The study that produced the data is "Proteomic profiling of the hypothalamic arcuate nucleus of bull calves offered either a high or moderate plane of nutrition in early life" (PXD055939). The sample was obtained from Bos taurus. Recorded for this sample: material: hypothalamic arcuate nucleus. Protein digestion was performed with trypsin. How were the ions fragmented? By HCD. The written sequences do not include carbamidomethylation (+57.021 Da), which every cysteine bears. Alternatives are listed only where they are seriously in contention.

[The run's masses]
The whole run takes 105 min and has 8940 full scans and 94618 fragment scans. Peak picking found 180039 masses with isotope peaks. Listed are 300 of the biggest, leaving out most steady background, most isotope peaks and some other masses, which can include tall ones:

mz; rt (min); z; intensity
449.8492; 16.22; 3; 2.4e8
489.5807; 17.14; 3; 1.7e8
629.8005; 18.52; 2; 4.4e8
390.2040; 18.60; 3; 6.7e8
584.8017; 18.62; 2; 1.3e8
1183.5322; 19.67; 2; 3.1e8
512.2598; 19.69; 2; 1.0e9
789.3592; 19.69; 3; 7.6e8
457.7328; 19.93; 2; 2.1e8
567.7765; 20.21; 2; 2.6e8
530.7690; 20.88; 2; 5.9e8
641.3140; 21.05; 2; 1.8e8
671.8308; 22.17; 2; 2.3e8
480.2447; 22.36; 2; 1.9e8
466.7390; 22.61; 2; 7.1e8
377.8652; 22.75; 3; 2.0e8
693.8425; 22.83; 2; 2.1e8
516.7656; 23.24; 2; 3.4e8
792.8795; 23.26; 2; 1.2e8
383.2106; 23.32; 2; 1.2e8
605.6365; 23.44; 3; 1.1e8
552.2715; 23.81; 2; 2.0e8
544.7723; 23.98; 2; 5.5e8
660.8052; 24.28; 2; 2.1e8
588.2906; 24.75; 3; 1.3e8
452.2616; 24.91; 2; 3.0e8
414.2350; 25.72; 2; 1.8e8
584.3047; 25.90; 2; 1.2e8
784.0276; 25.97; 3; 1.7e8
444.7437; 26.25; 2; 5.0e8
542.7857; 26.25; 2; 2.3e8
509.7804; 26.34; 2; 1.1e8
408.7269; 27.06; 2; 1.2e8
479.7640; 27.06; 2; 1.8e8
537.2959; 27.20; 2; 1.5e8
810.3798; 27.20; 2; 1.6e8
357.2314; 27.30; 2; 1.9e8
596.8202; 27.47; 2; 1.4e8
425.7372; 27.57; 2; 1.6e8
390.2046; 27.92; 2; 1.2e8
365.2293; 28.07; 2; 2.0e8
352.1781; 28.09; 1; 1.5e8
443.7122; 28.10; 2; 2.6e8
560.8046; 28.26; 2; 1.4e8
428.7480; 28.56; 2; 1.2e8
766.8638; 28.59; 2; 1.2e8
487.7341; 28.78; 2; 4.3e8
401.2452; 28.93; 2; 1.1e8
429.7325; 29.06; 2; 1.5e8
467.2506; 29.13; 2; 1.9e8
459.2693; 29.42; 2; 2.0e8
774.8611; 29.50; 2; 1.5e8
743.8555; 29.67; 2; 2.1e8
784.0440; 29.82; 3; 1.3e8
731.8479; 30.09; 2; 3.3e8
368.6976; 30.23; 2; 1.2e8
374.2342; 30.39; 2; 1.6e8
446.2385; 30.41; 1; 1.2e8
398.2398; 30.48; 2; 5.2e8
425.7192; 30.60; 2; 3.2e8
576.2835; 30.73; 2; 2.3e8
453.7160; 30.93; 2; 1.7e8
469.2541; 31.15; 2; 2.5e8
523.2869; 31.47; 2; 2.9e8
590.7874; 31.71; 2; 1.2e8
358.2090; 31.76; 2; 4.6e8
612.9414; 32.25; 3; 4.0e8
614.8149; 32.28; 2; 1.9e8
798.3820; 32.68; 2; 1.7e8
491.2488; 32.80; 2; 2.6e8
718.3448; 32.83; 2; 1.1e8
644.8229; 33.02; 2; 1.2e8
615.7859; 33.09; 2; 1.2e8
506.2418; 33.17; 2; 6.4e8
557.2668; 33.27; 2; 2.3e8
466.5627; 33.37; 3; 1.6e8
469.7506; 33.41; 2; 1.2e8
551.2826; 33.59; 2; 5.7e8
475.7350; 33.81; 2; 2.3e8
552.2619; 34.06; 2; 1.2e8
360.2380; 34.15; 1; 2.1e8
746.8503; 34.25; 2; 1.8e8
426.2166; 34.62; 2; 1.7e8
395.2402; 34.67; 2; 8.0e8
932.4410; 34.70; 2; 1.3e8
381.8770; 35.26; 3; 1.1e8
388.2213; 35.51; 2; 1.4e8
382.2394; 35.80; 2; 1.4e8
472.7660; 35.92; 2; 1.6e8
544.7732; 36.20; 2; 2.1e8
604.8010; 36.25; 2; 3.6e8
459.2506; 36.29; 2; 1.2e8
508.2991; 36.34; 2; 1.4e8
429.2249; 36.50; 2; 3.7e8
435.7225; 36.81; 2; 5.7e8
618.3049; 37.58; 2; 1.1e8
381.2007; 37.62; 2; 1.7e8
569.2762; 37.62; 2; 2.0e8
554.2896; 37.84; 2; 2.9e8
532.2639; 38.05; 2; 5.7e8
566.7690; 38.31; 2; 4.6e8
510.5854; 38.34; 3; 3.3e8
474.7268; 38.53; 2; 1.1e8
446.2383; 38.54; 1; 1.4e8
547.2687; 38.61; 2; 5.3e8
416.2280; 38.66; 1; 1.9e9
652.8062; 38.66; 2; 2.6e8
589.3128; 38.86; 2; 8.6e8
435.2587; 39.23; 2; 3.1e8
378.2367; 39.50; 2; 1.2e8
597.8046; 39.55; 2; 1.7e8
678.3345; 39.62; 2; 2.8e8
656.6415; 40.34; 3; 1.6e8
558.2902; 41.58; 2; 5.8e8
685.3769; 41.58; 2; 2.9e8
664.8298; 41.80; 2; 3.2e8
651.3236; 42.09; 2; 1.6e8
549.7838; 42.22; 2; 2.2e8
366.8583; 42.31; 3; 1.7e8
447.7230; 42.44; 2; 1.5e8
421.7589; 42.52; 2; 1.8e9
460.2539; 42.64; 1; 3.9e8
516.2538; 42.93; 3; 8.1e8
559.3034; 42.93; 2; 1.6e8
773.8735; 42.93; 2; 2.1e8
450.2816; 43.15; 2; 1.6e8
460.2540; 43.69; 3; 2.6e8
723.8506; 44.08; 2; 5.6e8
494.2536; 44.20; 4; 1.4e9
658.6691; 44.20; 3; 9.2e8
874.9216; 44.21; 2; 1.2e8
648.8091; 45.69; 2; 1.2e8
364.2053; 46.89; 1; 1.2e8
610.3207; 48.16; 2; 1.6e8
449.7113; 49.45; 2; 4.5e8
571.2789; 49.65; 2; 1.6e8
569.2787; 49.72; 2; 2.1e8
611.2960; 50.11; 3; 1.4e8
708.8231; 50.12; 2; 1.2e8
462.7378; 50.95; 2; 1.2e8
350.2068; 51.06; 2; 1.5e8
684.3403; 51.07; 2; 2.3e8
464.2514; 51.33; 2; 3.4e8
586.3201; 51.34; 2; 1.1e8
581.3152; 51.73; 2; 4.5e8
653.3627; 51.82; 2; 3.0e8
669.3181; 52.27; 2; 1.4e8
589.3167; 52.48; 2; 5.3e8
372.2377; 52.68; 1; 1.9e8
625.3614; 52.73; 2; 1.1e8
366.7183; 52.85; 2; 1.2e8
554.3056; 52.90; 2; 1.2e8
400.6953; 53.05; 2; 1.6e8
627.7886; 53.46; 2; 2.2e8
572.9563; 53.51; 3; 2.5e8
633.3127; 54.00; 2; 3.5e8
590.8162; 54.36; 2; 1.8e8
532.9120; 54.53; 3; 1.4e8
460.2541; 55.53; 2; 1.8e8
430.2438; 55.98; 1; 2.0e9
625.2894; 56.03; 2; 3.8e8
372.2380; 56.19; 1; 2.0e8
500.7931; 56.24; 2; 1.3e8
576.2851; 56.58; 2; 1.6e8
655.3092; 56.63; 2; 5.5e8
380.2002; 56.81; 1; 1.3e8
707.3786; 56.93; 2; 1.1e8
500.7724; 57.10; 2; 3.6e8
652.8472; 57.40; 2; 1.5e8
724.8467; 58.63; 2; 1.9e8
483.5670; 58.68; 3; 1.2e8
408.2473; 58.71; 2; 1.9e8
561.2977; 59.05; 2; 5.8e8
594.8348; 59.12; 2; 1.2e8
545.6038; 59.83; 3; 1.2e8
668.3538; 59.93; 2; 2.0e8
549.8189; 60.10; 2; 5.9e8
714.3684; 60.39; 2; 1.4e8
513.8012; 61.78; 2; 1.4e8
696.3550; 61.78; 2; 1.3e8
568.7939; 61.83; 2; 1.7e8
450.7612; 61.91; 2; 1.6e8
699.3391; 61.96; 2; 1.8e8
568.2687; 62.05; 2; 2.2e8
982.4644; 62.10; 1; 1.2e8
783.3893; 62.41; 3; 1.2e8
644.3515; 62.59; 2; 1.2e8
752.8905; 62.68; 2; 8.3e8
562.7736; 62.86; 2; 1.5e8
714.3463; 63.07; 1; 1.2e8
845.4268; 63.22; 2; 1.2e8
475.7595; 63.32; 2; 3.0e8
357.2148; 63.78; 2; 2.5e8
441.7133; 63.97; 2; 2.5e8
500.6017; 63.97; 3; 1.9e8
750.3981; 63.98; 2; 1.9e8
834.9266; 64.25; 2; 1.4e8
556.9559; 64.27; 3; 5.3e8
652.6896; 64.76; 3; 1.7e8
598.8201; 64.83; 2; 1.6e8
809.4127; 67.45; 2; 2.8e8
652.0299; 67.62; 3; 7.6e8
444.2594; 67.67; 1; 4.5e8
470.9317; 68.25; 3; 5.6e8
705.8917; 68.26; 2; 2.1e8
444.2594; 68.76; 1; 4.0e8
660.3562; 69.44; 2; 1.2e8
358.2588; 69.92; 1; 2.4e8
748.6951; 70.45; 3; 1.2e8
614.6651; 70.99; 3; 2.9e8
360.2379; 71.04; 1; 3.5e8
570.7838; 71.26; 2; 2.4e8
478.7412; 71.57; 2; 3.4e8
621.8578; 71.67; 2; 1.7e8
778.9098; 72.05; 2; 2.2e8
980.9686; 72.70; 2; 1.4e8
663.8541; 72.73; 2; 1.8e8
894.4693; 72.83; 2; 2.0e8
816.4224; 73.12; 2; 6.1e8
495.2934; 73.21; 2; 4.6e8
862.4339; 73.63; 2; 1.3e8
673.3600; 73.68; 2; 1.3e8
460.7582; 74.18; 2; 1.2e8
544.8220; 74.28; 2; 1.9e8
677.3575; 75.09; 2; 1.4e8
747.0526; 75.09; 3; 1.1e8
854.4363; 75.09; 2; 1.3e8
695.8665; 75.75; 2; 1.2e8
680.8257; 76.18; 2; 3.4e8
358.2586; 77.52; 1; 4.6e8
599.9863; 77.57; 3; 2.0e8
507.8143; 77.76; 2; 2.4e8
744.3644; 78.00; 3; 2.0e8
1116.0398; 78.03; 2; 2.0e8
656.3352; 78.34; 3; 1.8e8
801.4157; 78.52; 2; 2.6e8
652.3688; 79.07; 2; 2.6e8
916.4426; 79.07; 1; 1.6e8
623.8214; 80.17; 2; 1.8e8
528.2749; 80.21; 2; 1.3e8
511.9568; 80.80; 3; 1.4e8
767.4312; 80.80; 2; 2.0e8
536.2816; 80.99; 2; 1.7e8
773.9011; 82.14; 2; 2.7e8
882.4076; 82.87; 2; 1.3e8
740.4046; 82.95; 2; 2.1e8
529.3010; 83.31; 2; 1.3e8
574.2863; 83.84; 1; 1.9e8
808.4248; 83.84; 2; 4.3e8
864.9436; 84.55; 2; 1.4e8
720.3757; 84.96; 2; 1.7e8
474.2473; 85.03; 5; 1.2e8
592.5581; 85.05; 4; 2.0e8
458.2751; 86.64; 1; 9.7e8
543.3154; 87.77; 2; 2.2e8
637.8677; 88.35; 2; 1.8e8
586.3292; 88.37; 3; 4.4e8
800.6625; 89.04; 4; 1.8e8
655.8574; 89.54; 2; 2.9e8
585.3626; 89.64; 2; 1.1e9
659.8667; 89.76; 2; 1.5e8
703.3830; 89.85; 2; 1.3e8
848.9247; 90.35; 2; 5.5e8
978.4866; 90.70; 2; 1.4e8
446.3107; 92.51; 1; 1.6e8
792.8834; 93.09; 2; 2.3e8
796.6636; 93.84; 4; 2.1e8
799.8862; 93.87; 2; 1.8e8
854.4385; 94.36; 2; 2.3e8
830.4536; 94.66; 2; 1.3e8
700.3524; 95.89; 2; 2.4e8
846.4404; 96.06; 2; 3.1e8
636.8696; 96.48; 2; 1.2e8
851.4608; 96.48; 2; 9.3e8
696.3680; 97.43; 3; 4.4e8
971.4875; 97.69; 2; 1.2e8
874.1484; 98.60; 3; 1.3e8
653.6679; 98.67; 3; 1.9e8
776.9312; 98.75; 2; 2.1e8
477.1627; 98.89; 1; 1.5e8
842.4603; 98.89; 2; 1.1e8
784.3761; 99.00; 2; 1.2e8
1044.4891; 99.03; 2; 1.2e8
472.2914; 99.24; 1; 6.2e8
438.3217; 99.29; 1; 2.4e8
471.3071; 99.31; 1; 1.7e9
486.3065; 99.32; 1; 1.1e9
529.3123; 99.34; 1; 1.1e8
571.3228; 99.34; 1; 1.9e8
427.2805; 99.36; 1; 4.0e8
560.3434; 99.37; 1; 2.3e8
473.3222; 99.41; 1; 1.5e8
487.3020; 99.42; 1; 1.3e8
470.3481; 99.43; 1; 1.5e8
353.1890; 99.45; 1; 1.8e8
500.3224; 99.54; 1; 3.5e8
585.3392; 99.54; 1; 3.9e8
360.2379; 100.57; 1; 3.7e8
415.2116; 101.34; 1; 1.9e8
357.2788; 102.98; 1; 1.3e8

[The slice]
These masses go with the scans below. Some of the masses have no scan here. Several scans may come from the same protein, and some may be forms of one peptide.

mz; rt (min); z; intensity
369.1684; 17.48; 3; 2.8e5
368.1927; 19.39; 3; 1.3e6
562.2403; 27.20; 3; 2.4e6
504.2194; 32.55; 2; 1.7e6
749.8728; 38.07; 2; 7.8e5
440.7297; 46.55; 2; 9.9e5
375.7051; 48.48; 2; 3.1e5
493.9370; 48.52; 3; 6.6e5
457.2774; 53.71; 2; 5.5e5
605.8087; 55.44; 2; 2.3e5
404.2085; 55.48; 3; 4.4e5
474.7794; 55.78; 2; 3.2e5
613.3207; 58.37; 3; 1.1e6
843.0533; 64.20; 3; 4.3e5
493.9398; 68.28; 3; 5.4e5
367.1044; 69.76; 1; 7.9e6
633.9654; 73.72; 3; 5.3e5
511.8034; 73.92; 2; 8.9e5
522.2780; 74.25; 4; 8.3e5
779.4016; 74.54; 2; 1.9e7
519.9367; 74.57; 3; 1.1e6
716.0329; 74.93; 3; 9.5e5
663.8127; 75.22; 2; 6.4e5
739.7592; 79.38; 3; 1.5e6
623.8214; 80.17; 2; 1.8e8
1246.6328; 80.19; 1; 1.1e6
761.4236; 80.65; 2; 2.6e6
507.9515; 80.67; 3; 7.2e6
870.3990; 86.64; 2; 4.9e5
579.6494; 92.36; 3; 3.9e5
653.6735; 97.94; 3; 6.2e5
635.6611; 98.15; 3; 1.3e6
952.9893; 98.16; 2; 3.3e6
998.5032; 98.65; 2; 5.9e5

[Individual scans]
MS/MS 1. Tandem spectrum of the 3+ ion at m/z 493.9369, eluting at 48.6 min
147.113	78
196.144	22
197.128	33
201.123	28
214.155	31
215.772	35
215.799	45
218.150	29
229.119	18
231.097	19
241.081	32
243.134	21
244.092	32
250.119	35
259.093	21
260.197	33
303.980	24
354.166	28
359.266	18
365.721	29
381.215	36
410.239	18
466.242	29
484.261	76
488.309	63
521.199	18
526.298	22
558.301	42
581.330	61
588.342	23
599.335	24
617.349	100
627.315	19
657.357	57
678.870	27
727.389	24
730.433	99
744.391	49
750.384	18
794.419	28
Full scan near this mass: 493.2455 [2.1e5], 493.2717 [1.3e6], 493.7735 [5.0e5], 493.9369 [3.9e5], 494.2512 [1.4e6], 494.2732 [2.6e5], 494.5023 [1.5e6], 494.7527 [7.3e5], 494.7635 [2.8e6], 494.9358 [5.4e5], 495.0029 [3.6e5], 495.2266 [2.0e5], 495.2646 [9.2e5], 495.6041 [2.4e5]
Peak assignments:
* 147.113 = y1 +K
* 526.298 = y4 +ELH
* 627.315 = y10++
ID: ILHGEQYLELHK
Confidence: 45%
Alternatives: nothing close
From: Peroxisomal multifunctional enzyme type 2 (HSD17B4, A0AAF6DLX9), if the peptide is right

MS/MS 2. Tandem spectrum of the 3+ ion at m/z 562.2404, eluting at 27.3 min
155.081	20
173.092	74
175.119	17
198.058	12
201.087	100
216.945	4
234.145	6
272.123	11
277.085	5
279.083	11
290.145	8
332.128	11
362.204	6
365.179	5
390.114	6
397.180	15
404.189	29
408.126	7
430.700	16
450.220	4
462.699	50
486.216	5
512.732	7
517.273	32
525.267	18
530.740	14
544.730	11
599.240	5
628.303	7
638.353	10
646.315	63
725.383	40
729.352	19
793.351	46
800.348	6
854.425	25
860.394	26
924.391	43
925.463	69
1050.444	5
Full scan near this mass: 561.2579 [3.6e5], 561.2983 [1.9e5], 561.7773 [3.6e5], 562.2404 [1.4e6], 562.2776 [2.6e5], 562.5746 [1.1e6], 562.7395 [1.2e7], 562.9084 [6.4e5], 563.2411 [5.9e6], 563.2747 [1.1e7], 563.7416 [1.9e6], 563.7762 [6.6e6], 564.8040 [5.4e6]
Peak assignments:
* 175.119 = y1 +R
* 800.348 = y6
* 1050.444 = y8 +SY
* 599.240 = y9++ +M(ox)
ID: ASSELM(ox)SYCEQHAR
Confidence: 90%
Alternatives: nothing close
From: Guanine nucleotide-binding protein G(I)/G(S)/G(O) subunit gamma-7 (GNG7, P30671)
Another precursor seems to contribute: AEMM(ox)ELNDR, charge 2, m/z 562.74; its peaks: b2 201.087, y2 290.145, b3 332.128, y3 404.189, y4 517.273, y5 646.315, y6 793.351, y7 924.391

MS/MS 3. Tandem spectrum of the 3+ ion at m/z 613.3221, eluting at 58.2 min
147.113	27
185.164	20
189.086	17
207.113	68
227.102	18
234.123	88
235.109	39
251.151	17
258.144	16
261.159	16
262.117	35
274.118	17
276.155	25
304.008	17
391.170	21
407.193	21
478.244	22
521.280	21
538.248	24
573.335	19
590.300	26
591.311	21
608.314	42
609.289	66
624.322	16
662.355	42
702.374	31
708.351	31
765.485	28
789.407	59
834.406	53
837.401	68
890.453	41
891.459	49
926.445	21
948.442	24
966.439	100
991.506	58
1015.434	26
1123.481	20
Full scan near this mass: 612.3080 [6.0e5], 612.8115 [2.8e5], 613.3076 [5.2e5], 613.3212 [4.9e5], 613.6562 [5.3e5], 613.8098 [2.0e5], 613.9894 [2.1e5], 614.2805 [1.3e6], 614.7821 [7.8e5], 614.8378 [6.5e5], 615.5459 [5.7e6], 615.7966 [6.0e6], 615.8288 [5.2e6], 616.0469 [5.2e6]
Peak assignments:
* 147.113 = y1 +K
* 276.155 = y2 +E
* 407.193 = y3 +M
* 591.311 = y5 +AI
* 662.355 = y6 +A
* 891.459 = y8 +TQ
* 251.151 = b2 +HL
* 521.280 = b5 +QAA
* 608.314 = b6 +S
* 834.406 = b8 +PE
* 624.322 = b12++
* 258.144 = y2-H2O
* 590.300 = b6-H2O
ID: HLQAASPELTQAAIMEK
Confidence: 99%
Alternatives: nothing close
From: a variant or close relative of Aromatic-L-amino-acid decarboxylase (DDC, P27718)
Another precursor seems to contribute: SFTTSEGDLLR, charge 2, m/z 613.31; its peaks: b2 235.109, y5 573.335, y6 702.374, y7 789.407, y8 890.453, y9 991.506

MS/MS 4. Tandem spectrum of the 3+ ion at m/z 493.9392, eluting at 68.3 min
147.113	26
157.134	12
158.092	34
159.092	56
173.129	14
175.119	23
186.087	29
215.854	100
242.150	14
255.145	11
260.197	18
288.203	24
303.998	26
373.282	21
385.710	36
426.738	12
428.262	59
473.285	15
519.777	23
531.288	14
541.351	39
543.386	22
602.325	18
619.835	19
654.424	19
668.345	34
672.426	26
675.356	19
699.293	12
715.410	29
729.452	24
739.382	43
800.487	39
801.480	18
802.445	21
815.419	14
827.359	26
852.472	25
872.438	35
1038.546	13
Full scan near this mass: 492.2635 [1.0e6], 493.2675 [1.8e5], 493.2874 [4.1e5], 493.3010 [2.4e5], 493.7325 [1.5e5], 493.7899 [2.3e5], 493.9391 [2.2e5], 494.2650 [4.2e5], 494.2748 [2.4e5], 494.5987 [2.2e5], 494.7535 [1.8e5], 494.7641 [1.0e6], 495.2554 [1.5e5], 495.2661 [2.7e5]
Peak assignments:
* 175.119 = y1 +R
* 288.203 = y2 +I
* 531.288 = y4 +NE
* 668.345 = y5 +H
* 739.382 = y6 +A
* 852.472 = y7 +L
* 426.738 = y7++
* 1038.546 = y8 +W
* 519.777 = y8++
* 619.835 = y10++ +SL
* 242.150 = b2 +LQ
* 158.092 = y1-NH3
* 675.356 = y11-NH3++
* 159.092 = imm W
ID: LQSLWLAHNEIR
Confidence: 99%
Alternatives: nothing close
From: Immunoglobulin superfamily containing leucine-rich repeat protein (ISLR, A4IFA6)
Another precursor seems to contribute: NAAGALDLLK, charge 2, m/z 493.29; its peaks: y1 147.113, b2 186.087, y2 260.197, y3 373.282, y6 672.426, y7 729.452, y8 800.487

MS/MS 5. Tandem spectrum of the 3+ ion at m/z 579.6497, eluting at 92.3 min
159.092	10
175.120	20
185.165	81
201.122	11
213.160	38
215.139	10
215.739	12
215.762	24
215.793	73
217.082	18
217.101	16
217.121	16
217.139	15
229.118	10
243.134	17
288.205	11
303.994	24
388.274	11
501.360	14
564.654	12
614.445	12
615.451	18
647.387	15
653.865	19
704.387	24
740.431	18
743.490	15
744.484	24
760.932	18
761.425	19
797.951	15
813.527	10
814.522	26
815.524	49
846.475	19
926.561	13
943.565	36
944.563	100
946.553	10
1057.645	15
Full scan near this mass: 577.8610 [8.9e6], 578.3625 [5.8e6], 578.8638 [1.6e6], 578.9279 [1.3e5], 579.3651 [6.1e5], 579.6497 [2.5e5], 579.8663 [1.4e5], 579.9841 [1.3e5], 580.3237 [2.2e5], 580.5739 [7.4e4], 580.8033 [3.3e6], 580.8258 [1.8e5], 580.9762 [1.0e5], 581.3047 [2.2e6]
Peak assignments:
* 175.120 = y1 +R
* 288.205 = y2 +L
* 647.387 = y5 +PVY
* 653.865 = y11++
* 704.387 = y12++ +T
* 760.932 = y13++ +L
* 217.082 = b2 +TD
ID: TDLTGAFRLDPVYLR
Confidence: 90%
Alternatives: nothing close
From: Aromatic-L-amino-acid decarboxylase (DDC, P27718)

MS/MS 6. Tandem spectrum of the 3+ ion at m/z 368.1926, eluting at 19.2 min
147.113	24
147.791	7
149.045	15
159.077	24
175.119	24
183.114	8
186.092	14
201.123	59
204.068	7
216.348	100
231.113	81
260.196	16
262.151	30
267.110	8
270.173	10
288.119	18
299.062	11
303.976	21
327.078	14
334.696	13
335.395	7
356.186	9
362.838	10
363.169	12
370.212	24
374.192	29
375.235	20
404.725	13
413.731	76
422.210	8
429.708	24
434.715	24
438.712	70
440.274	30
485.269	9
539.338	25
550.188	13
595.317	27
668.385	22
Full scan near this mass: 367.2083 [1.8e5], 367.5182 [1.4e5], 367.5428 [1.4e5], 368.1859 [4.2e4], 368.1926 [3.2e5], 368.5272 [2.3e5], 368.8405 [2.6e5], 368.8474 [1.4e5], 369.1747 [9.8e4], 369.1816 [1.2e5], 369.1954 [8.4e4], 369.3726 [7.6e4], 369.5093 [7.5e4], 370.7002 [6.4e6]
Peak assignments:
* 147.113 = y1 +K
* 440.274 = y3 +HR
* 539.338 = y4 +V
* 270.173 = y4++
* 668.385 = y5 +E
* 334.696 = y5++
* 370.212 = y6++ +A
* 413.731 = y7++ +S
* 404.725 = y7-H2O++
* 288.119 = internal-SAE
ID: EFSAEVHRK
Confidence: 99%
Alternatives: nothing close
From: Large ribosomal subunit protein uL18 (RPL5, Q58DW5)

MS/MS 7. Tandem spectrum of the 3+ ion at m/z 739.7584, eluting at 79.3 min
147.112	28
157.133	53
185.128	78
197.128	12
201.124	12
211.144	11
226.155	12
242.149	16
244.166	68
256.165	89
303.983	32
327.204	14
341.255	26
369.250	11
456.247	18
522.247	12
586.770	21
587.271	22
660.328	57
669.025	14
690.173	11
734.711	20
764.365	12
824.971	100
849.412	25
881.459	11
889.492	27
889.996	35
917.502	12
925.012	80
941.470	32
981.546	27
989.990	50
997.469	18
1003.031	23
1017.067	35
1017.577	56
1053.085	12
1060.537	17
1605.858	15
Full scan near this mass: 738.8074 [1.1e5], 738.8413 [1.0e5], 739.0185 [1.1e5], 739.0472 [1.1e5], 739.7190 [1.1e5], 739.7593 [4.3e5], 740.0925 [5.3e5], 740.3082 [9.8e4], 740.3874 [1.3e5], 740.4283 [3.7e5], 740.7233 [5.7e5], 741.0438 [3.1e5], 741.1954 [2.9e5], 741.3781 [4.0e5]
Peak assignments:
* 147.112 = y1 +K
* 244.166 = y2 +P
* 824.971 = y15++
* 889.492 = y16++ +E
* 925.012 = y17++ +A
* 981.546 = y18++ +I
* 1017.067 = y19++ +A
* 185.128 = b2 +LA
* 256.165 = b3 +A
* 369.250 = b4 +I
* 226.155 = y2-H2O
* 157.133 = a2
* 341.255 = a4
* 211.144 = internal-IP
* 242.149 = internal-QI
* 327.204 = internal-AAIA
* 889.996 = y16++ isotope
* 1017.577 = y19++ isotope
ID: LAAIAEPGVERQVLLGDQIPK
Confidence: 90%
Alternatives: nothing close
From: Proteasome subunit beta type-6 (PSMB6, Q3MHN0)

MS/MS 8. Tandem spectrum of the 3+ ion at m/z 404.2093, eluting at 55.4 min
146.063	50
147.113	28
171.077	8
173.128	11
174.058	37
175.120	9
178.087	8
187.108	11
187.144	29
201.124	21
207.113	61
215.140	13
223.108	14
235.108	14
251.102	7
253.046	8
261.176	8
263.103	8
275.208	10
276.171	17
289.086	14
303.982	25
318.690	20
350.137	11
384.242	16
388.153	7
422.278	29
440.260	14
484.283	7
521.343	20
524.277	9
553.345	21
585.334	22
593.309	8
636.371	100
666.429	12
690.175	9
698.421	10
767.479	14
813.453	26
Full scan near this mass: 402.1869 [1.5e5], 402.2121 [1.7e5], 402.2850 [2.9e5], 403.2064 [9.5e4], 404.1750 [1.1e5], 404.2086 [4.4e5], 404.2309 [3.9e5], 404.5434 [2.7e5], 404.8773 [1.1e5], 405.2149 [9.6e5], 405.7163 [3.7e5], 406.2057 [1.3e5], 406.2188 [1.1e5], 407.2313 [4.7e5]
Peak assignments:
* 147.113 = y1 +K
* 484.283 = y4 +HTV
* 585.334 = y5 +T
* 698.421 = y6 +I
* 813.453 = y7 +D
* 524.277 = y9++ +SF
* 251.102 = b2 +YS
* 223.108 = a2
ID: YSFDITHTVK
Confidence: 99%
Alternatives: nothing close
From: Beta-mannosidase (MANBA, Q29444)

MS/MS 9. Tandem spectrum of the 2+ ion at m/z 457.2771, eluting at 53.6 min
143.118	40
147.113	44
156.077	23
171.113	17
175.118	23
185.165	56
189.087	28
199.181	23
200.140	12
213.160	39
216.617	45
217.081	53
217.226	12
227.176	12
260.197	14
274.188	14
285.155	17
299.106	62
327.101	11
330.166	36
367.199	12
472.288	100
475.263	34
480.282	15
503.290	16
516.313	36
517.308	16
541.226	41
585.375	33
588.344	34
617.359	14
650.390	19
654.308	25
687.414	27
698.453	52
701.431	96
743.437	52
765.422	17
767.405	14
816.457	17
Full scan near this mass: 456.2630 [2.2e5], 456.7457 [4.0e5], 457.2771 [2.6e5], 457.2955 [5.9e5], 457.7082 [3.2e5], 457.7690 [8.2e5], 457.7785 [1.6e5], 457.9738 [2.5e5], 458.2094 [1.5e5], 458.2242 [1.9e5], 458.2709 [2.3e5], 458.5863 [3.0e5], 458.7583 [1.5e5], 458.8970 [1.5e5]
Peak assignments:
* 175.118 = y1 +R
* 274.188 = y2 +V
* 516.313 = y4 +IE
* 743.437 = y6 +NI
* 171.113 = b2 +AV
* 285.155 = b3 +N
* 143.118 = a2
ID: AVNIIEVR
Confidence: 95%
Alternatives: nothing close
From: Beta-mannosidase (MANBA, Q29444)

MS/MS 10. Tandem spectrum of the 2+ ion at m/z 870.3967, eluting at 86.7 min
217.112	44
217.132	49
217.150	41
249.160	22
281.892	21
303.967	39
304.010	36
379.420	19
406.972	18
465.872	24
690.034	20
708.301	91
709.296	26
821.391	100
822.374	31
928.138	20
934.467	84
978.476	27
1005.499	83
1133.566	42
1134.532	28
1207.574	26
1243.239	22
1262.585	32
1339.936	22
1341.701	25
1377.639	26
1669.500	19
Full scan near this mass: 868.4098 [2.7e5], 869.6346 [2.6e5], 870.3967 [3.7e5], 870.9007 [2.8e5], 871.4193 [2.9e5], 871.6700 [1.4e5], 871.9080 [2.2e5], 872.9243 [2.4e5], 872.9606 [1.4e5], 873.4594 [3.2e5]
Peak assignments: none made
ID: not identified

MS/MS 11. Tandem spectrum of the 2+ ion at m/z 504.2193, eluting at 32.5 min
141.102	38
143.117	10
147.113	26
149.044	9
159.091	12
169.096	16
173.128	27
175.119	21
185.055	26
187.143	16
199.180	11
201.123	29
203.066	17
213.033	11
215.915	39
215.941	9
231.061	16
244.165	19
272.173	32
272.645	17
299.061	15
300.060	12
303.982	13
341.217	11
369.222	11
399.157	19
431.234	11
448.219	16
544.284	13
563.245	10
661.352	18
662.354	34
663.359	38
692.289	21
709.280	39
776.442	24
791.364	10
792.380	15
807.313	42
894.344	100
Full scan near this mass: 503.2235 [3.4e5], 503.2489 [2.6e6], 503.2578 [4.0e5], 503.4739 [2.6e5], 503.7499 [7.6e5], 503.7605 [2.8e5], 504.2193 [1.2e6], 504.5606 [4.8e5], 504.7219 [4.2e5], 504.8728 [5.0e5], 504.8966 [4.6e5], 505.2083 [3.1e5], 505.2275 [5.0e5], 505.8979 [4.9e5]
Peak assignments:
* 147.113 = y1 +K
* 448.219 = y3 +WD
* 563.245 = y4 +D
* 692.289 = y5 +E
* 807.313 = y6 +D
* 894.344 = y7 +S
* 201.123 = b2 +IS
* 173.128 = a2
* 159.091 = imm W
ID: ISDEDWDK
Confidence: 99%
Alternatives: nothing close
From: Peroxisomal multifunctional enzyme type 2 (HSD17B4, A0AAF6DLX9)

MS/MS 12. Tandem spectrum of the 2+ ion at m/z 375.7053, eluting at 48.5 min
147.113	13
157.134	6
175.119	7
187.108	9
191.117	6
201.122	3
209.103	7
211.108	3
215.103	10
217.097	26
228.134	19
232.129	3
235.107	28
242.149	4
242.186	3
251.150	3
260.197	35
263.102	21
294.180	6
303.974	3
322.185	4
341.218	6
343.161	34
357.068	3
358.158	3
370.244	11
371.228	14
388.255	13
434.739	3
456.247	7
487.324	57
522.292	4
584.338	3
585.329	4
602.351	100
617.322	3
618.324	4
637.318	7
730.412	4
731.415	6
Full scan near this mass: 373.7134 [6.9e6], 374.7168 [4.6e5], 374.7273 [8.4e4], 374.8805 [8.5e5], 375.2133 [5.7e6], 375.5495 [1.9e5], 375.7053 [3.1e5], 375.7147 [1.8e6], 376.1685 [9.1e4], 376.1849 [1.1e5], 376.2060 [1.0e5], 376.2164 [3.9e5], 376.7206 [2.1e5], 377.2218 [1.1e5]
Peak assignments: none made
ID: unknown

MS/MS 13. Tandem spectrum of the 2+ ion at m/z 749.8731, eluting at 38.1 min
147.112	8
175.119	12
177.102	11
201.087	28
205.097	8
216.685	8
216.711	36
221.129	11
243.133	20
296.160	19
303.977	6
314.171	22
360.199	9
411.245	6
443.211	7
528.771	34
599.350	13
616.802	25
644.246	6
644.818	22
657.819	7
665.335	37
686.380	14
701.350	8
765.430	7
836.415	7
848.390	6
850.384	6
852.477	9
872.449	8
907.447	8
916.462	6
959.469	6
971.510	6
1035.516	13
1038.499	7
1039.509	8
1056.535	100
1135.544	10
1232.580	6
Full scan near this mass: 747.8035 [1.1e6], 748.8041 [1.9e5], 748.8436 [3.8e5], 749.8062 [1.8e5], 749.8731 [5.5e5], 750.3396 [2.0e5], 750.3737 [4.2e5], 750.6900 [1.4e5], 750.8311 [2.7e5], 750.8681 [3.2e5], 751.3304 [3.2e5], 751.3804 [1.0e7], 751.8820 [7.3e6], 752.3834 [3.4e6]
Peak assignments:
* 147.112 = y1 +K
* 599.350 = y5
* 686.380 = y6 +S
* 872.449 = y8 +GE
* 959.469 = y9 +S
* 1056.535 = y10 +P
* 528.771 = y10++
* 201.087 = b2 +EA
* 314.171 = b3 +L
* 443.211 = b4 +E
* 1039.509 = y10-NH3
* 296.160 = b3-H2O
* 243.133 = internal-LE
ID: EALEPSGESPIQNK
Confidence: 99%
Alternatives: nothing close
From: Erlin (ERLIN1, G3N0U8)

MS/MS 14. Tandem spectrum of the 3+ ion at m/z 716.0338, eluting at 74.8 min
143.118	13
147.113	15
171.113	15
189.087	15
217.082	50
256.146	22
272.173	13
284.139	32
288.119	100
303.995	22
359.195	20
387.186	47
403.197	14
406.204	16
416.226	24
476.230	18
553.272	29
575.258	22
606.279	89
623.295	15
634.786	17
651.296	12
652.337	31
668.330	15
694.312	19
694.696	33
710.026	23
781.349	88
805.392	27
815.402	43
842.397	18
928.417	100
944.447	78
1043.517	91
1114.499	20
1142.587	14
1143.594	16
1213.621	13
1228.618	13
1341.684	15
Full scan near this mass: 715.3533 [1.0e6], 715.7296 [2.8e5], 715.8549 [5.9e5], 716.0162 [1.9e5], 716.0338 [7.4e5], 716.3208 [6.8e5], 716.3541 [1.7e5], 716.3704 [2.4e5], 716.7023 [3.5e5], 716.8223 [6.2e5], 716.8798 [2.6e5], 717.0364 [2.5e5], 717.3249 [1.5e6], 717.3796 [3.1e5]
Peak assignments:
* 147.113 = y1 +K
* 284.139 = y5++
* 668.330 = y6 +T
* 805.392 = y7 +H
* 403.197 = y7++
* 842.397 = b7
* 1228.618 = b11
* 1341.684 = b12 +L
* 651.296 = y6-NH3
* 815.402 = y15-H2O++
* 694.696 = precursor-CH4SO+++
* 710.026 = precursor-H2O+++
ID: NLRDVDEVSSLLHTSVM(ox)SK
Confidence: 90%
Alternatives: nothing close
From: T-complex protein 1 subunit theta (CCT8, Q3ZCI9)
Another precursor seems to contribute: SEAVVEYVFSGSR, charge 2, m/z 715.35; its peaks: b2 217.082, b3 288.119, b4 387.186, y4 406.204, y5 553.272, y6 652.337, y8 944.447, y9 1043.517, y10 1142.587, y11 1213.621

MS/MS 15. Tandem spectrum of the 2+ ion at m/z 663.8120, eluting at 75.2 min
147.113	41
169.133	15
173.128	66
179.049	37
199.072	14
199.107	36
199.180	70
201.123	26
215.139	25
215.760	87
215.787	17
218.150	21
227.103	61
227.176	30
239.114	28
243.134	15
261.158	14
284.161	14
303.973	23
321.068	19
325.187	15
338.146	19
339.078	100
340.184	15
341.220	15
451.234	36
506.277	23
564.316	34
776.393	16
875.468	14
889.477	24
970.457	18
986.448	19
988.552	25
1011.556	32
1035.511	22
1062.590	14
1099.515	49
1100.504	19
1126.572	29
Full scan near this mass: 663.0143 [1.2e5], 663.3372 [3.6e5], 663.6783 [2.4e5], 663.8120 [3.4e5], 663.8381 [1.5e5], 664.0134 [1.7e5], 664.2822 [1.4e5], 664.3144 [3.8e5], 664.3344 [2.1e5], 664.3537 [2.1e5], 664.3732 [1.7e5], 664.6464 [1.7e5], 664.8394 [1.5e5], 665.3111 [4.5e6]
Peak assignments:
* 179.049 = y1 +C
* 339.078 = y2 +C
* 338.146 = b3 +AHE
* 451.234 = b4 +I
* 564.316 = b5 +L
* 776.393 = b7 +PD
* 889.477 = b8 +L
* 988.552 = b9 +V
* 321.068 = y2-H2O
* 1100.504 = y9-H2O
ID: AHEILPDLVCC
Confidence: 99%
Alternatives: nothing close
From: T-complex protein 1 subunit theta (CCT8, Q3ZCI9)

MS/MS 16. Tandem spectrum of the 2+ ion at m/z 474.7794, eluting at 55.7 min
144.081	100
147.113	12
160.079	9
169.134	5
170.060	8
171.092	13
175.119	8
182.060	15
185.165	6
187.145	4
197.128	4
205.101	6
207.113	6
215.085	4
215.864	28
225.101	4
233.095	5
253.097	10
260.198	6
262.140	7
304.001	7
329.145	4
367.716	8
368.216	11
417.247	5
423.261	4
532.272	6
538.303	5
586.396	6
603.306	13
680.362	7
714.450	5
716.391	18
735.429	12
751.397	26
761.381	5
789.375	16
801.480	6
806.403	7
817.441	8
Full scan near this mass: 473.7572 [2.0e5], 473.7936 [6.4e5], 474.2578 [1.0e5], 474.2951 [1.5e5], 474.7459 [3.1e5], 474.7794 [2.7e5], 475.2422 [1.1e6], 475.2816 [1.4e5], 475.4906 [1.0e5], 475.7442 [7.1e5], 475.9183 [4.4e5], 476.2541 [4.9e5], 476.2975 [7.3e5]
Peak assignments:
* 147.113 = y1 +K
* 260.198 = y2 +L
* 586.396 = y5 +IVN
* 714.450 = y6 +Q
* 801.480 = y7 +S
* 207.113 = a2
ID: FSQIVNLK
Confidence: 90%
Alternatives: nothing close
From: Cleavage and polyadenylation specificity factor subunit 2 (CPSF2, Q10568)

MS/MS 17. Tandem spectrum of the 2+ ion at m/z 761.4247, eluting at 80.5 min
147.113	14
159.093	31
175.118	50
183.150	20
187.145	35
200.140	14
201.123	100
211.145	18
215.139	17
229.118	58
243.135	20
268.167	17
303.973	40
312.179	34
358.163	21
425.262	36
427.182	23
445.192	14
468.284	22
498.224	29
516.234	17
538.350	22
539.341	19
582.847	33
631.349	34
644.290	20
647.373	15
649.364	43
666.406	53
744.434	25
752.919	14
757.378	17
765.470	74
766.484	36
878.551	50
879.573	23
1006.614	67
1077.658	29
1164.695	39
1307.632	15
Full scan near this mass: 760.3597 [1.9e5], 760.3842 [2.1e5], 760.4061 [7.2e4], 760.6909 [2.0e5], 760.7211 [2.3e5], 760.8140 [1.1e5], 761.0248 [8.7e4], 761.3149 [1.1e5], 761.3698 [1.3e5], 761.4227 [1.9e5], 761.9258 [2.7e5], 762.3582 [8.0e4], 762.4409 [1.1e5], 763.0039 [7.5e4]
Peak assignments:
* 175.118 = y1 +R
* 312.179 = y2 +H
* 425.262 = y3 +L
* 538.350 = y4 +I
* 666.406 = y5 +Q
* 765.470 = y6 +V
* 878.551 = y7 +L
* 1006.614 = y8 +Q
* 1077.658 = y9 +A
* 539.341 = y9++
* 1164.695 = y10 +S
* 582.847 = y10++
* 647.373 = y11++ +E
* 229.118 = b2 +DL
* 358.163 = b3 +E
* 445.192 = b4 +S
* 516.234 = b5 +A
* 644.290 = b6 +Q
* 757.378 = b7 +L
* 427.182 = b4-H2O
* 498.224 = b5-H2O
* 201.123 = a2
* 752.919 = precursor-NH3++
* 215.139 = internal-LE-CO
* 243.135 = internal-LE
ID: DLESAQLVQILHR
Confidence: 99%
Alternatives: nothing close
From: Rap1 GTPase-GDP dissociation stimulator 1 (RAP1GDS1, Q04173)

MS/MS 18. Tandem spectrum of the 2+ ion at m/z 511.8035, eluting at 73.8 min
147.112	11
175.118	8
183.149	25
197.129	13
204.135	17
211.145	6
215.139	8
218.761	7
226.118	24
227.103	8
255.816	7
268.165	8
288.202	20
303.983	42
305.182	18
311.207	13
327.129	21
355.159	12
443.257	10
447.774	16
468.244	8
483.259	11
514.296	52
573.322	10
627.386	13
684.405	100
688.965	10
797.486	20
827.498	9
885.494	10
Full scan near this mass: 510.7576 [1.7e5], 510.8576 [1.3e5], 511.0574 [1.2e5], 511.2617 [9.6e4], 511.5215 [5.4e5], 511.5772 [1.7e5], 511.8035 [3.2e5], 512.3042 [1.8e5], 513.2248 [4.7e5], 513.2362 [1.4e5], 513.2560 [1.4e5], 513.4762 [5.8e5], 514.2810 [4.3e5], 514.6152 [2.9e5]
Peak assignments:
* 175.118 = y1 +R
* 288.202 = y2 +I
* 514.296 = y4 +PE
* 627.386 = y5 +L
* 684.405 = y6 +G
* 797.486 = y7 +L
* 447.774 = y8++ +P
* 226.118 = b3 +AGP
* 183.149 = internal-PL-CO
* 211.145 = internal-PL
* 227.103 = internal-PE
* 268.165 = internal-GPL
ID: AGPLGLPEIR
Confidence: 99%
Alternatives: nothing close
From: Phosphatase and actin regulator (PHACTR1, A0A3Q1LPU4)

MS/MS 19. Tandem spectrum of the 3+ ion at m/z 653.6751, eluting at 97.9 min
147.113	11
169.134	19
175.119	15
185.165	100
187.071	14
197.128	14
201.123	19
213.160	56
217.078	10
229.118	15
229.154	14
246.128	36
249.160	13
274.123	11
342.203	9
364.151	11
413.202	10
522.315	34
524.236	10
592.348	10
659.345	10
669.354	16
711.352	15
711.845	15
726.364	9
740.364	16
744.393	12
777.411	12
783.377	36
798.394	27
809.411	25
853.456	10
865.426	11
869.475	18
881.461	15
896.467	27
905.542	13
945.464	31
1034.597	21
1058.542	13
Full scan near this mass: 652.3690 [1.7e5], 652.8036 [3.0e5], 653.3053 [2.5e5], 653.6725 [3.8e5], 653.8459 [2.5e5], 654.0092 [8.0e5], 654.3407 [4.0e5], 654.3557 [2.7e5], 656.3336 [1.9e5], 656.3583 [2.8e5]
Peak assignments:
* 175.119 = y1 +R
* 522.315 = y4 +PHI
* 669.354 = y5 +M(ox)
* 798.394 = y6 +E
* 945.464 = y7 +F
* 1058.542 = y8 +L
* 711.352 = y11++ +TDF
* 809.411 = y13++ +PV
* 213.160 = b2 +LV
* 342.203 = b3 +E
* 881.461 = y7-CH4SO
* 777.411 = y13-CH4SO++
* 865.426 = y14-NH3++
* 185.165 = a2
* 169.134 = internal-PV-CO
* 197.128 = internal-PV
* 201.123 = internal-VT
* 229.118 = internal-VE
* 364.151 = internal-TDF
* 413.202 = internal-PVTD
ID: LVEPVTDFLFEM(ox)PHIR
Confidence: 99%
Alternatives: nothing close
From: Platelet-derived growth factor receptor beta (PDGFRB, F1N759)

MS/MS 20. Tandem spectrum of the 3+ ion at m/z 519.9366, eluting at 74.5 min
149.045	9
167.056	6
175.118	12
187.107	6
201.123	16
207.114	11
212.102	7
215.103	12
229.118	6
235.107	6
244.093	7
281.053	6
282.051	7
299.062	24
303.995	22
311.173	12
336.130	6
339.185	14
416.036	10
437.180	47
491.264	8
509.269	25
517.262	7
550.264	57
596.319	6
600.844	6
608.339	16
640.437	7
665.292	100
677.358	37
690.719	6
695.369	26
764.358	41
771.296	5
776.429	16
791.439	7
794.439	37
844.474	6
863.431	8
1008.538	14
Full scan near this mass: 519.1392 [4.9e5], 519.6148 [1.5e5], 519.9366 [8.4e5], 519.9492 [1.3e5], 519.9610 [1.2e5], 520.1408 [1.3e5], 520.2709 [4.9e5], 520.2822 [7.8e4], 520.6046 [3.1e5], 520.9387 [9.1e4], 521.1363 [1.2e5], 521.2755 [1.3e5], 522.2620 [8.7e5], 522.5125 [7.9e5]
Peak assignments:
* 336.130 = y2 +CR(cit)
* 437.180 = y3 +T
* 550.264 = y4 +L
* 665.292 = y5 +D
* 764.358 = y6 +V
* 863.431 = y7 +V
* 509.269 = b5
* 608.339 = b6 +V
* 695.369 = b7 +S
* 794.439 = b8 +V
* 1008.538 = b10 +VD
* 491.264 = b5-H2O
* 677.358 = b7-H2O
* 776.429 = b8-H2O
* 187.107 = internal-VS
* 201.123 = internal-DL-CO
* 212.102 = internal-PN
* 215.103 = internal-VD
* 229.118 = internal-DL
* 311.173 = internal-PNV
ID: VPTPNVSVVDLTCR(cit)
Confidence: 90%
Alternatives: nothing close
From: Glyceraldehyde-3-phosphate dehydrogenase (GAPDH, P10096)

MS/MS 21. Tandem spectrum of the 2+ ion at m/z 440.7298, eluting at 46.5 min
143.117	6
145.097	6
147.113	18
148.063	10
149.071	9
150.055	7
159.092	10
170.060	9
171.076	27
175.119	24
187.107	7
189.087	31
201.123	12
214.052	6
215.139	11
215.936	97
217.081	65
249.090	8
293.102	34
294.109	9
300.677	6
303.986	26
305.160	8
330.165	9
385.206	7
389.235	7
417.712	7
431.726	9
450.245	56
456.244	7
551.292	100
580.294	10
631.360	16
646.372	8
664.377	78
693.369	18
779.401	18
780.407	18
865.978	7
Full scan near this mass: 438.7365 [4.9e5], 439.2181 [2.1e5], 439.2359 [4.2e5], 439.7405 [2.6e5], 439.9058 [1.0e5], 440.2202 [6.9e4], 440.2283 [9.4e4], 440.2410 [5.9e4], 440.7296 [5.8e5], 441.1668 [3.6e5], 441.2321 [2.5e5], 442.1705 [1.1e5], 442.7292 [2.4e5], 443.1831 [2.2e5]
Peak assignments:
* 175.119 = y1 +R
* 450.245 = y4 +GAF
* 551.292 = y5 +T
* 664.377 = y6 +L
* 779.401 = y7 +D
* 217.081 = b2 +TD
* 330.165 = b3 +L
* 305.160 = y2-NH3
* 646.372 = y6-H2O
* 189.087 = a2
* 431.726 = precursor-H2O++
* 215.139 = internal-LT
ID: TDLTGAFR
Confidence: 99%
Alternatives: nothing close
From: Aromatic-L-amino-acid decarboxylase (DDC, P27718)

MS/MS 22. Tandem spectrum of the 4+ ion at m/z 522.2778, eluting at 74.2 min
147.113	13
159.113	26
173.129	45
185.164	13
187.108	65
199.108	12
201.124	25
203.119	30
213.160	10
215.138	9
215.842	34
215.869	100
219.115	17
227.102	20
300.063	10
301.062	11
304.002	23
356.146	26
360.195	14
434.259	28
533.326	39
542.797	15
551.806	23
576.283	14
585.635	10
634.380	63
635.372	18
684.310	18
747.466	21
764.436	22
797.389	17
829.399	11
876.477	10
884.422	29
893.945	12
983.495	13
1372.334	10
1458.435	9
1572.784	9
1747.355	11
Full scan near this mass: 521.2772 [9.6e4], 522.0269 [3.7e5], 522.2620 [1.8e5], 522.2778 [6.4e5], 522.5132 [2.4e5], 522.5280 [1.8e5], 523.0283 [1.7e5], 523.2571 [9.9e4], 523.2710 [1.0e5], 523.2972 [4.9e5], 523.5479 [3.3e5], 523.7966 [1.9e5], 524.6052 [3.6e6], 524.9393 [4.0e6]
Peak assignments: none made
ID: no peptide assigned

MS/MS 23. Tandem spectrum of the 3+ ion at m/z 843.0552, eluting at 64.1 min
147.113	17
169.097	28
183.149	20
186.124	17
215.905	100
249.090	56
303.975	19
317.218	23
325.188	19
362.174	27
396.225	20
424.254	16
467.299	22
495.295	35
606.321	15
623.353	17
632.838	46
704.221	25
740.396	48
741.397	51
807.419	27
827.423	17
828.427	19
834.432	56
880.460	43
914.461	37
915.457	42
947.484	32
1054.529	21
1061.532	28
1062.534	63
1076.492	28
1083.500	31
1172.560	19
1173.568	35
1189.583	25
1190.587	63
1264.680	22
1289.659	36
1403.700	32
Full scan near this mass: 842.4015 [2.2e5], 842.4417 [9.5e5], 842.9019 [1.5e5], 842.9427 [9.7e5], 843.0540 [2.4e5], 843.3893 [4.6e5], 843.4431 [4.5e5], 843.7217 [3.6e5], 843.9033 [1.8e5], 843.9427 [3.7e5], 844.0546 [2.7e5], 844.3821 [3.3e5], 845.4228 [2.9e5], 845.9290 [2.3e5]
Peak assignments:
* 880.460 = y8
* 1054.529 = y10 +SS
* 1264.680 = y12 +PL
* 632.838 = y12++
* 1083.500 = y20++
* 249.090 = b2 +TM(ox)
* 362.174 = b3 +L
ID: TM(ox)LPEDCSDPTPLSSPLSGVHDR
Confidence: 60%
Alternatives: nothing close
From: Beta-galactosidase (GLB1, Q58D55), if the peptide is right
Another precursor seems to contribute: APLNVQFSSPGPGDAVK, charge 2, m/z 842.44; its peaks: y1 147.113, b2 169.097, y3 317.218, b4 396.225, b5 495.295, b6 623.353, y8 740.396, y9 827.423, y10 914.461, y11 1061.532, y12 1189.583

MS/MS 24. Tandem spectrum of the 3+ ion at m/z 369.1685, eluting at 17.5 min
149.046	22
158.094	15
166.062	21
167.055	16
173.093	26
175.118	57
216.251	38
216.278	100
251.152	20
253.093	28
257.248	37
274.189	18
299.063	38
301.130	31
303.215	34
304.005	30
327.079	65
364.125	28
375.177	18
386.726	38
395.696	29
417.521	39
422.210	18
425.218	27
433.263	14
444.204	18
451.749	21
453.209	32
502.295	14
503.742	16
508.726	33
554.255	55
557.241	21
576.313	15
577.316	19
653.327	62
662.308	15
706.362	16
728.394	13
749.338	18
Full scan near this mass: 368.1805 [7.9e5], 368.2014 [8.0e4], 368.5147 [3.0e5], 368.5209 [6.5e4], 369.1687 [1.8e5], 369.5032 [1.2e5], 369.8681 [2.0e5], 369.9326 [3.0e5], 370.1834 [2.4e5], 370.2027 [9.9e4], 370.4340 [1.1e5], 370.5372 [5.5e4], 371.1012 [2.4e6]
Peak assignments:
* 175.118 = y1 +R
* 425.218 = y3 +SY
* 554.255 = y4 +E
* 653.327 = y5 +V
* 395.696 = y6++ +H
* 453.209 = y7++ +D
* 158.094 = y1-NH3
* 444.204 = y7-H2O++
* 508.726 = y8-H2O++
* 173.093 = a2
ID: AEDHVESYR
Confidence: 99%
Alternatives: nothing close
From: NFX1-type zinc finger-containing protein 1 (ZNFX1, E1BN24)

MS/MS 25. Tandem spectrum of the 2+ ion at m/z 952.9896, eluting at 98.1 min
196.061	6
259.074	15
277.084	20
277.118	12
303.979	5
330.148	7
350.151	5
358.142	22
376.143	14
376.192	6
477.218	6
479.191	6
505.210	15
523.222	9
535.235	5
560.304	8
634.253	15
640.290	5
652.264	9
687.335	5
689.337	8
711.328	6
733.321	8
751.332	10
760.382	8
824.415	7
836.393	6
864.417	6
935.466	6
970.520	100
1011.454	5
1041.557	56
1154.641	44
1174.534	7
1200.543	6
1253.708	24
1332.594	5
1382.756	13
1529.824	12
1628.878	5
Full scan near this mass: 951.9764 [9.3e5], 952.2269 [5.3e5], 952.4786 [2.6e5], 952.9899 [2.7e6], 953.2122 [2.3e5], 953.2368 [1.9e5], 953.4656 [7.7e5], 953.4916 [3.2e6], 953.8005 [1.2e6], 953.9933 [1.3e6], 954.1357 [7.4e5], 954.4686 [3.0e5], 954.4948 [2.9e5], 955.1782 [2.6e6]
Peak assignments:
* 560.304 = y5
* 760.382 = y7 +AE
* 970.520 = y9 +PL
* 1041.557 = y10 +A
* 1154.641 = y11 +L
* 1253.708 = y12 +V
* 1382.756 = y13 +E
* 1529.824 = y14 +F
* 1628.878 = y15 +V
* 277.084 = b2 +EM(ox)
* 523.222 = b4 +VF
* 652.264 = b5 +E
* 751.332 = b6 +V
* 864.417 = b7 +L
* 259.074 = b2-H2O
* 358.142 = b3-H2O
* 505.210 = b4-H2O
* 634.253 = b5-H2O
* 687.335 = b6-CH4SO
* 733.321 = b6-H2O
* 277.118 = internal-FE
* 640.290 = internal-PLAEND
ID: EM(ox)VFEVLAPLAENDAIK
Confidence: 99%
Alternatives: nothing close
From: Rap1 GTPase-GDP dissociation stimulator 1 (RAP1GDS1, Q04173)

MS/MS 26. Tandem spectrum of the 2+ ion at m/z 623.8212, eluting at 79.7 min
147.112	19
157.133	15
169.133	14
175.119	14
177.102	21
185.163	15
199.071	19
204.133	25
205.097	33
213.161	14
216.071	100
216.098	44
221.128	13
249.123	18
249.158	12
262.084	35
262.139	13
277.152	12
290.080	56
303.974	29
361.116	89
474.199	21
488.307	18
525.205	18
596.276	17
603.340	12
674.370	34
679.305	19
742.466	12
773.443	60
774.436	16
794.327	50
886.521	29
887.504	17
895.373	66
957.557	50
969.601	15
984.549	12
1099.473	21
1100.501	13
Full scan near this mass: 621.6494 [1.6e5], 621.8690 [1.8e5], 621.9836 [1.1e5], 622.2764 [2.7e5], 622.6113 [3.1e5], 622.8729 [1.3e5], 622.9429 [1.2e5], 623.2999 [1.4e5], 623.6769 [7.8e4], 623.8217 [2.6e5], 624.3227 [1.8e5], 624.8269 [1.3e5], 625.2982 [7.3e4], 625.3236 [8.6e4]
Peak assignments:
* 147.112 = y1 +K
* 262.139 = y2 +D
* 488.307 = y4 +IL
* 603.340 = y5 +D
* 674.370 = y6 +A
* 773.443 = y7 +V
* 886.521 = y8 +I
* 957.557 = y9 +A
* 290.080 = b2 +CE
* 361.116 = b3 +A
* 474.199 = b4 +I
* 262.084 = a2
ID: CEAIVADILDK
Confidence: 99%
Alternatives: nothing close
From: Peroxisomal multifunctional enzyme type 2 (HSD17B4, A0AAF6DLX9)

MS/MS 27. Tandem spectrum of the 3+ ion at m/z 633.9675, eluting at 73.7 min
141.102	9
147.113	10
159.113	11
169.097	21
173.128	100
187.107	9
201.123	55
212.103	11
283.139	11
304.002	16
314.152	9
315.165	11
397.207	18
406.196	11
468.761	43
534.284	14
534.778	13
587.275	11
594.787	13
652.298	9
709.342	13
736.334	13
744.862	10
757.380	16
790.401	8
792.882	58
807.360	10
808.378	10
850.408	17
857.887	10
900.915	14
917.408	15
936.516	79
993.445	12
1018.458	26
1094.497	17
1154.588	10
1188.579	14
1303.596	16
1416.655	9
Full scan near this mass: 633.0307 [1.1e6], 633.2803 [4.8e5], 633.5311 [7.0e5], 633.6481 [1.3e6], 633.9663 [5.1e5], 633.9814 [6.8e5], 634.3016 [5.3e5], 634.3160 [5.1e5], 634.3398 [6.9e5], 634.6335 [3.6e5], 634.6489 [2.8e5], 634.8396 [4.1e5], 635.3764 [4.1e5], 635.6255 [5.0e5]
Peak assignments:
* 147.113 = y1 +K
* 807.360 = y6
* 993.445 = y7 +W
* 1094.497 = y8 +T
* 736.334 = y11++ +YDV
* 792.882 = y12++ +L
* 900.915 = y14++ +SE
* 187.107 = b2 +VS
* 169.097 = b2-H2O
* 159.113 = a2
* 406.196 = internal-ELY
ID: VSELYDVTWEEMRDK
Confidence: 99%
Alternatives: nothing close
From: ER membrane protein complex subunit 2 (EMC2, Q5E993)
Another precursor seems to contribute: SLNPALDGLTCGLTSHDK, charge 3, m/z 633.65; its peaks: b2 201.123, b3 315.165, y5 587.275, y7 757.380, y9 1018.458, y12 1303.596

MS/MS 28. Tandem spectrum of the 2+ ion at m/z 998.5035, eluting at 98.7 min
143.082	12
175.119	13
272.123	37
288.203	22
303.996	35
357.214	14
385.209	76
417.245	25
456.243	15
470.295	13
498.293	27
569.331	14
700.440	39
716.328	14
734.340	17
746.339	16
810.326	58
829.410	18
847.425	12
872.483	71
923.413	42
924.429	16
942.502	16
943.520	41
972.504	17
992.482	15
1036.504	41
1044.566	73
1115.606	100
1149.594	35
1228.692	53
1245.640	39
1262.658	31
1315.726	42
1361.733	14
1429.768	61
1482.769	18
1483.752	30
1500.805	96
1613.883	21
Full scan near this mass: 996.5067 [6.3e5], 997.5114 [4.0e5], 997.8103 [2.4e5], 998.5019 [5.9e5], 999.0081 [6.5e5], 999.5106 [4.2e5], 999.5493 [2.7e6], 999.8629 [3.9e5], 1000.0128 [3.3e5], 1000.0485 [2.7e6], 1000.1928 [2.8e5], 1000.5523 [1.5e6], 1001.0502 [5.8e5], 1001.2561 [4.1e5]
Peak assignments:
* 810.326 = y7
* 923.413 = y8 +L
* 1036.504 = y9 +L
* 1149.594 = y10 +L
* 1262.658 = y11 +L
* 1361.733 = y12 +V
* 734.340 = b7
* 847.425 = b8 +L
* 972.504 = y9-CH4SO
* 1245.640 = y11-NH3
* 716.328 = b7-H2O
* 829.410 = b8-H2O
* 942.502 = b9-H2O
ID: TASDLM(ox)VLLLLGDESM(ox)QK
Confidence: 90%
Alternatives: nothing close
From: Rap1 GTPase-GDP dissociation stimulator 1 (RAP1GDS1, Q04173)

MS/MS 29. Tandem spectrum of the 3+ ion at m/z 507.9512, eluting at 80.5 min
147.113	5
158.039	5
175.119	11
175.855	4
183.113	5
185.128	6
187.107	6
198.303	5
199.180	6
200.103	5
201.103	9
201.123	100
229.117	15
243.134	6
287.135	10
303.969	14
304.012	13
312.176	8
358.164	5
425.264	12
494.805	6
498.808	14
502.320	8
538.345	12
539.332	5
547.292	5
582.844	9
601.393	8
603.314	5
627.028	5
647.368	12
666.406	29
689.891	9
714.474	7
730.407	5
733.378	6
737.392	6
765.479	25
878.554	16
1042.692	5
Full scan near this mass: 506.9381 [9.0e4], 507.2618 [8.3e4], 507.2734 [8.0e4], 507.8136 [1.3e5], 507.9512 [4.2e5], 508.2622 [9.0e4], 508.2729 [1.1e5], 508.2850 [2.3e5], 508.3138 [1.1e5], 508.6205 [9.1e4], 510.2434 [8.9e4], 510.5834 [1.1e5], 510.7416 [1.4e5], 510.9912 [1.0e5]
Same neutral mass as scan 17, at another charge and at about the same time. The peaks in common include scan 17's y3, y4, y5, y6, y7, y9++, y10++ and y11++.
Peak assignments:
* 175.119 = y1 +R
* 312.176 = y2 +H
* 425.264 = y3 +L
* 538.345 = y4 +I
* 666.406 = y5 +Q
* 765.479 = y6 +V
* 878.554 = y7 +L
* 539.332 = y9++ +AQ
* 582.844 = y10++ +S
* 647.368 = y11++ +E
* 229.117 = b2 +DL
* 358.164 = b3 +E
* 201.123 = a2
* 200.103 = internal-AQ
* 243.134 = internal-LE
* 287.135 = internal-SAQ
ID: DLESAQLVQILHR
Confidence: 99%
Alternatives: nothing close
From: Rap1 GTPase-GDP dissociation stimulator 1 (RAP1GDS1, Q04173)

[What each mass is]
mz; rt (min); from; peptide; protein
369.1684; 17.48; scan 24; AEDHVESYR; ZNFX1
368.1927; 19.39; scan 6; EFSAEVHRK; RPL5
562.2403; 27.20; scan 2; ASSELM(ox)SYCEQHAR; GNG7
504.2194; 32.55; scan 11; ISDEDWDK; HSD17B4
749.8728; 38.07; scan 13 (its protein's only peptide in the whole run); EALEPSGESPIQNK; ERLIN1 (rests on one peptide)
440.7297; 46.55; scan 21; TDLTGAFR; DDC
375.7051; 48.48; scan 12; unlabelled; -
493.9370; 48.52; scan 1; ILHGEQYLELHK (only a guess); HSD17B4, if the peptide is right
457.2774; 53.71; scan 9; AVNIIEVR; MANBA
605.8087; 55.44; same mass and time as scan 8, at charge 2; YSFDITHTVK; MANBA
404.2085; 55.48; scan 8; YSFDITHTVK; MANBA
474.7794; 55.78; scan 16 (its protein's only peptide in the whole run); FSQIVNLK; CPSF2 (rests on one peptide)
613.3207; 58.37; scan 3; HLQAASPELTQAAIMEK; a variant or close relative of DDC
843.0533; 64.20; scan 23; TM(ox)LPEDCSDPTPLSSPLSGVHDR (uncertain); GLB1, if the peptide is right
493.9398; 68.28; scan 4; LQSLWLAHNEIR; ISLR
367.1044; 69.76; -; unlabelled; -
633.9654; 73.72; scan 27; VSELYDVTWEEMRDK; EMC2
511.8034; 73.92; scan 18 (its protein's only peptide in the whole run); AGPLGLPEIR; PHACTR1 (rests on one peptide)
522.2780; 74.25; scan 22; unlabelled; -
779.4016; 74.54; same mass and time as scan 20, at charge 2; VPTPNVSVVDLTCR(cit); GAPDH
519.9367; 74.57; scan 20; VPTPNVSVVDLTCR(cit); GAPDH
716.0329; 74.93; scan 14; NLRDVDEVSSLLHTSVM(ox)SK; CCT8
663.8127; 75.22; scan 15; AHEILPDLVCC; CCT8
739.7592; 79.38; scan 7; LAAIAEPGVERQVLLGDQIPK; PSMB6
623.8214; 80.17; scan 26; CEAIVADILDK; HSD17B4
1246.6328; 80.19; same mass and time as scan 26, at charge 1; CEAIVADILDK; HSD17B4
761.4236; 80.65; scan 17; DLESAQLVQILHR; RAP1GDS1
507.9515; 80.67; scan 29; DLESAQLVQILHR; RAP1GDS1
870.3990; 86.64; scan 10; unlabelled; -
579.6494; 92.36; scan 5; TDLTGAFRLDPVYLR; DDC
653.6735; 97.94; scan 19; LVEPVTDFLFEM(ox)PHIR; PDGFRB
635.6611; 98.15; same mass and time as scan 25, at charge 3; EM(ox)VFEVLAPLAENDAIK; RAP1GDS1
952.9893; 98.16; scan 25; EM(ox)VFEVLAPLAENDAIK; RAP1GDS1
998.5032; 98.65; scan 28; TASDLM(ox)VLLLLGDESM(ox)QK; RAP1GDS1

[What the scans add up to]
- Scans 3, 5 and 21: 3 peptides of Aromatic-L-amino-acid decarboxylase (DDC, P27718) or of its close relatives.
- Scans 8 and 9: 2 peptides of Beta-mannosidase (MANBA, Q29444). These scans cover residues 126-143 of its 879 residues.
- Scans 11 and 26: 2 peptides of Peroxisomal multifunctional enzyme type 2 (HSD17B4, A0AAF6DLX9). These scans cover residues 111-118 and 435-445 of its 746 residues. Scan 1 may belong here too.
- Scans 14 and 15: 2 peptides of T-complex protein 1 subunit theta (CCT8, Q3ZCI9). These scans cover residues 139-149 and 153-171 of its 548 residues.
- Scans 17, 25, 28 and 29: 3 peptides of Rap1 GTPase-GDP dissociation stimulator 1 (RAP1GDS1, Q04173). These scans cover residues 243-259, 292-309 and 529-541 of its 608 residues.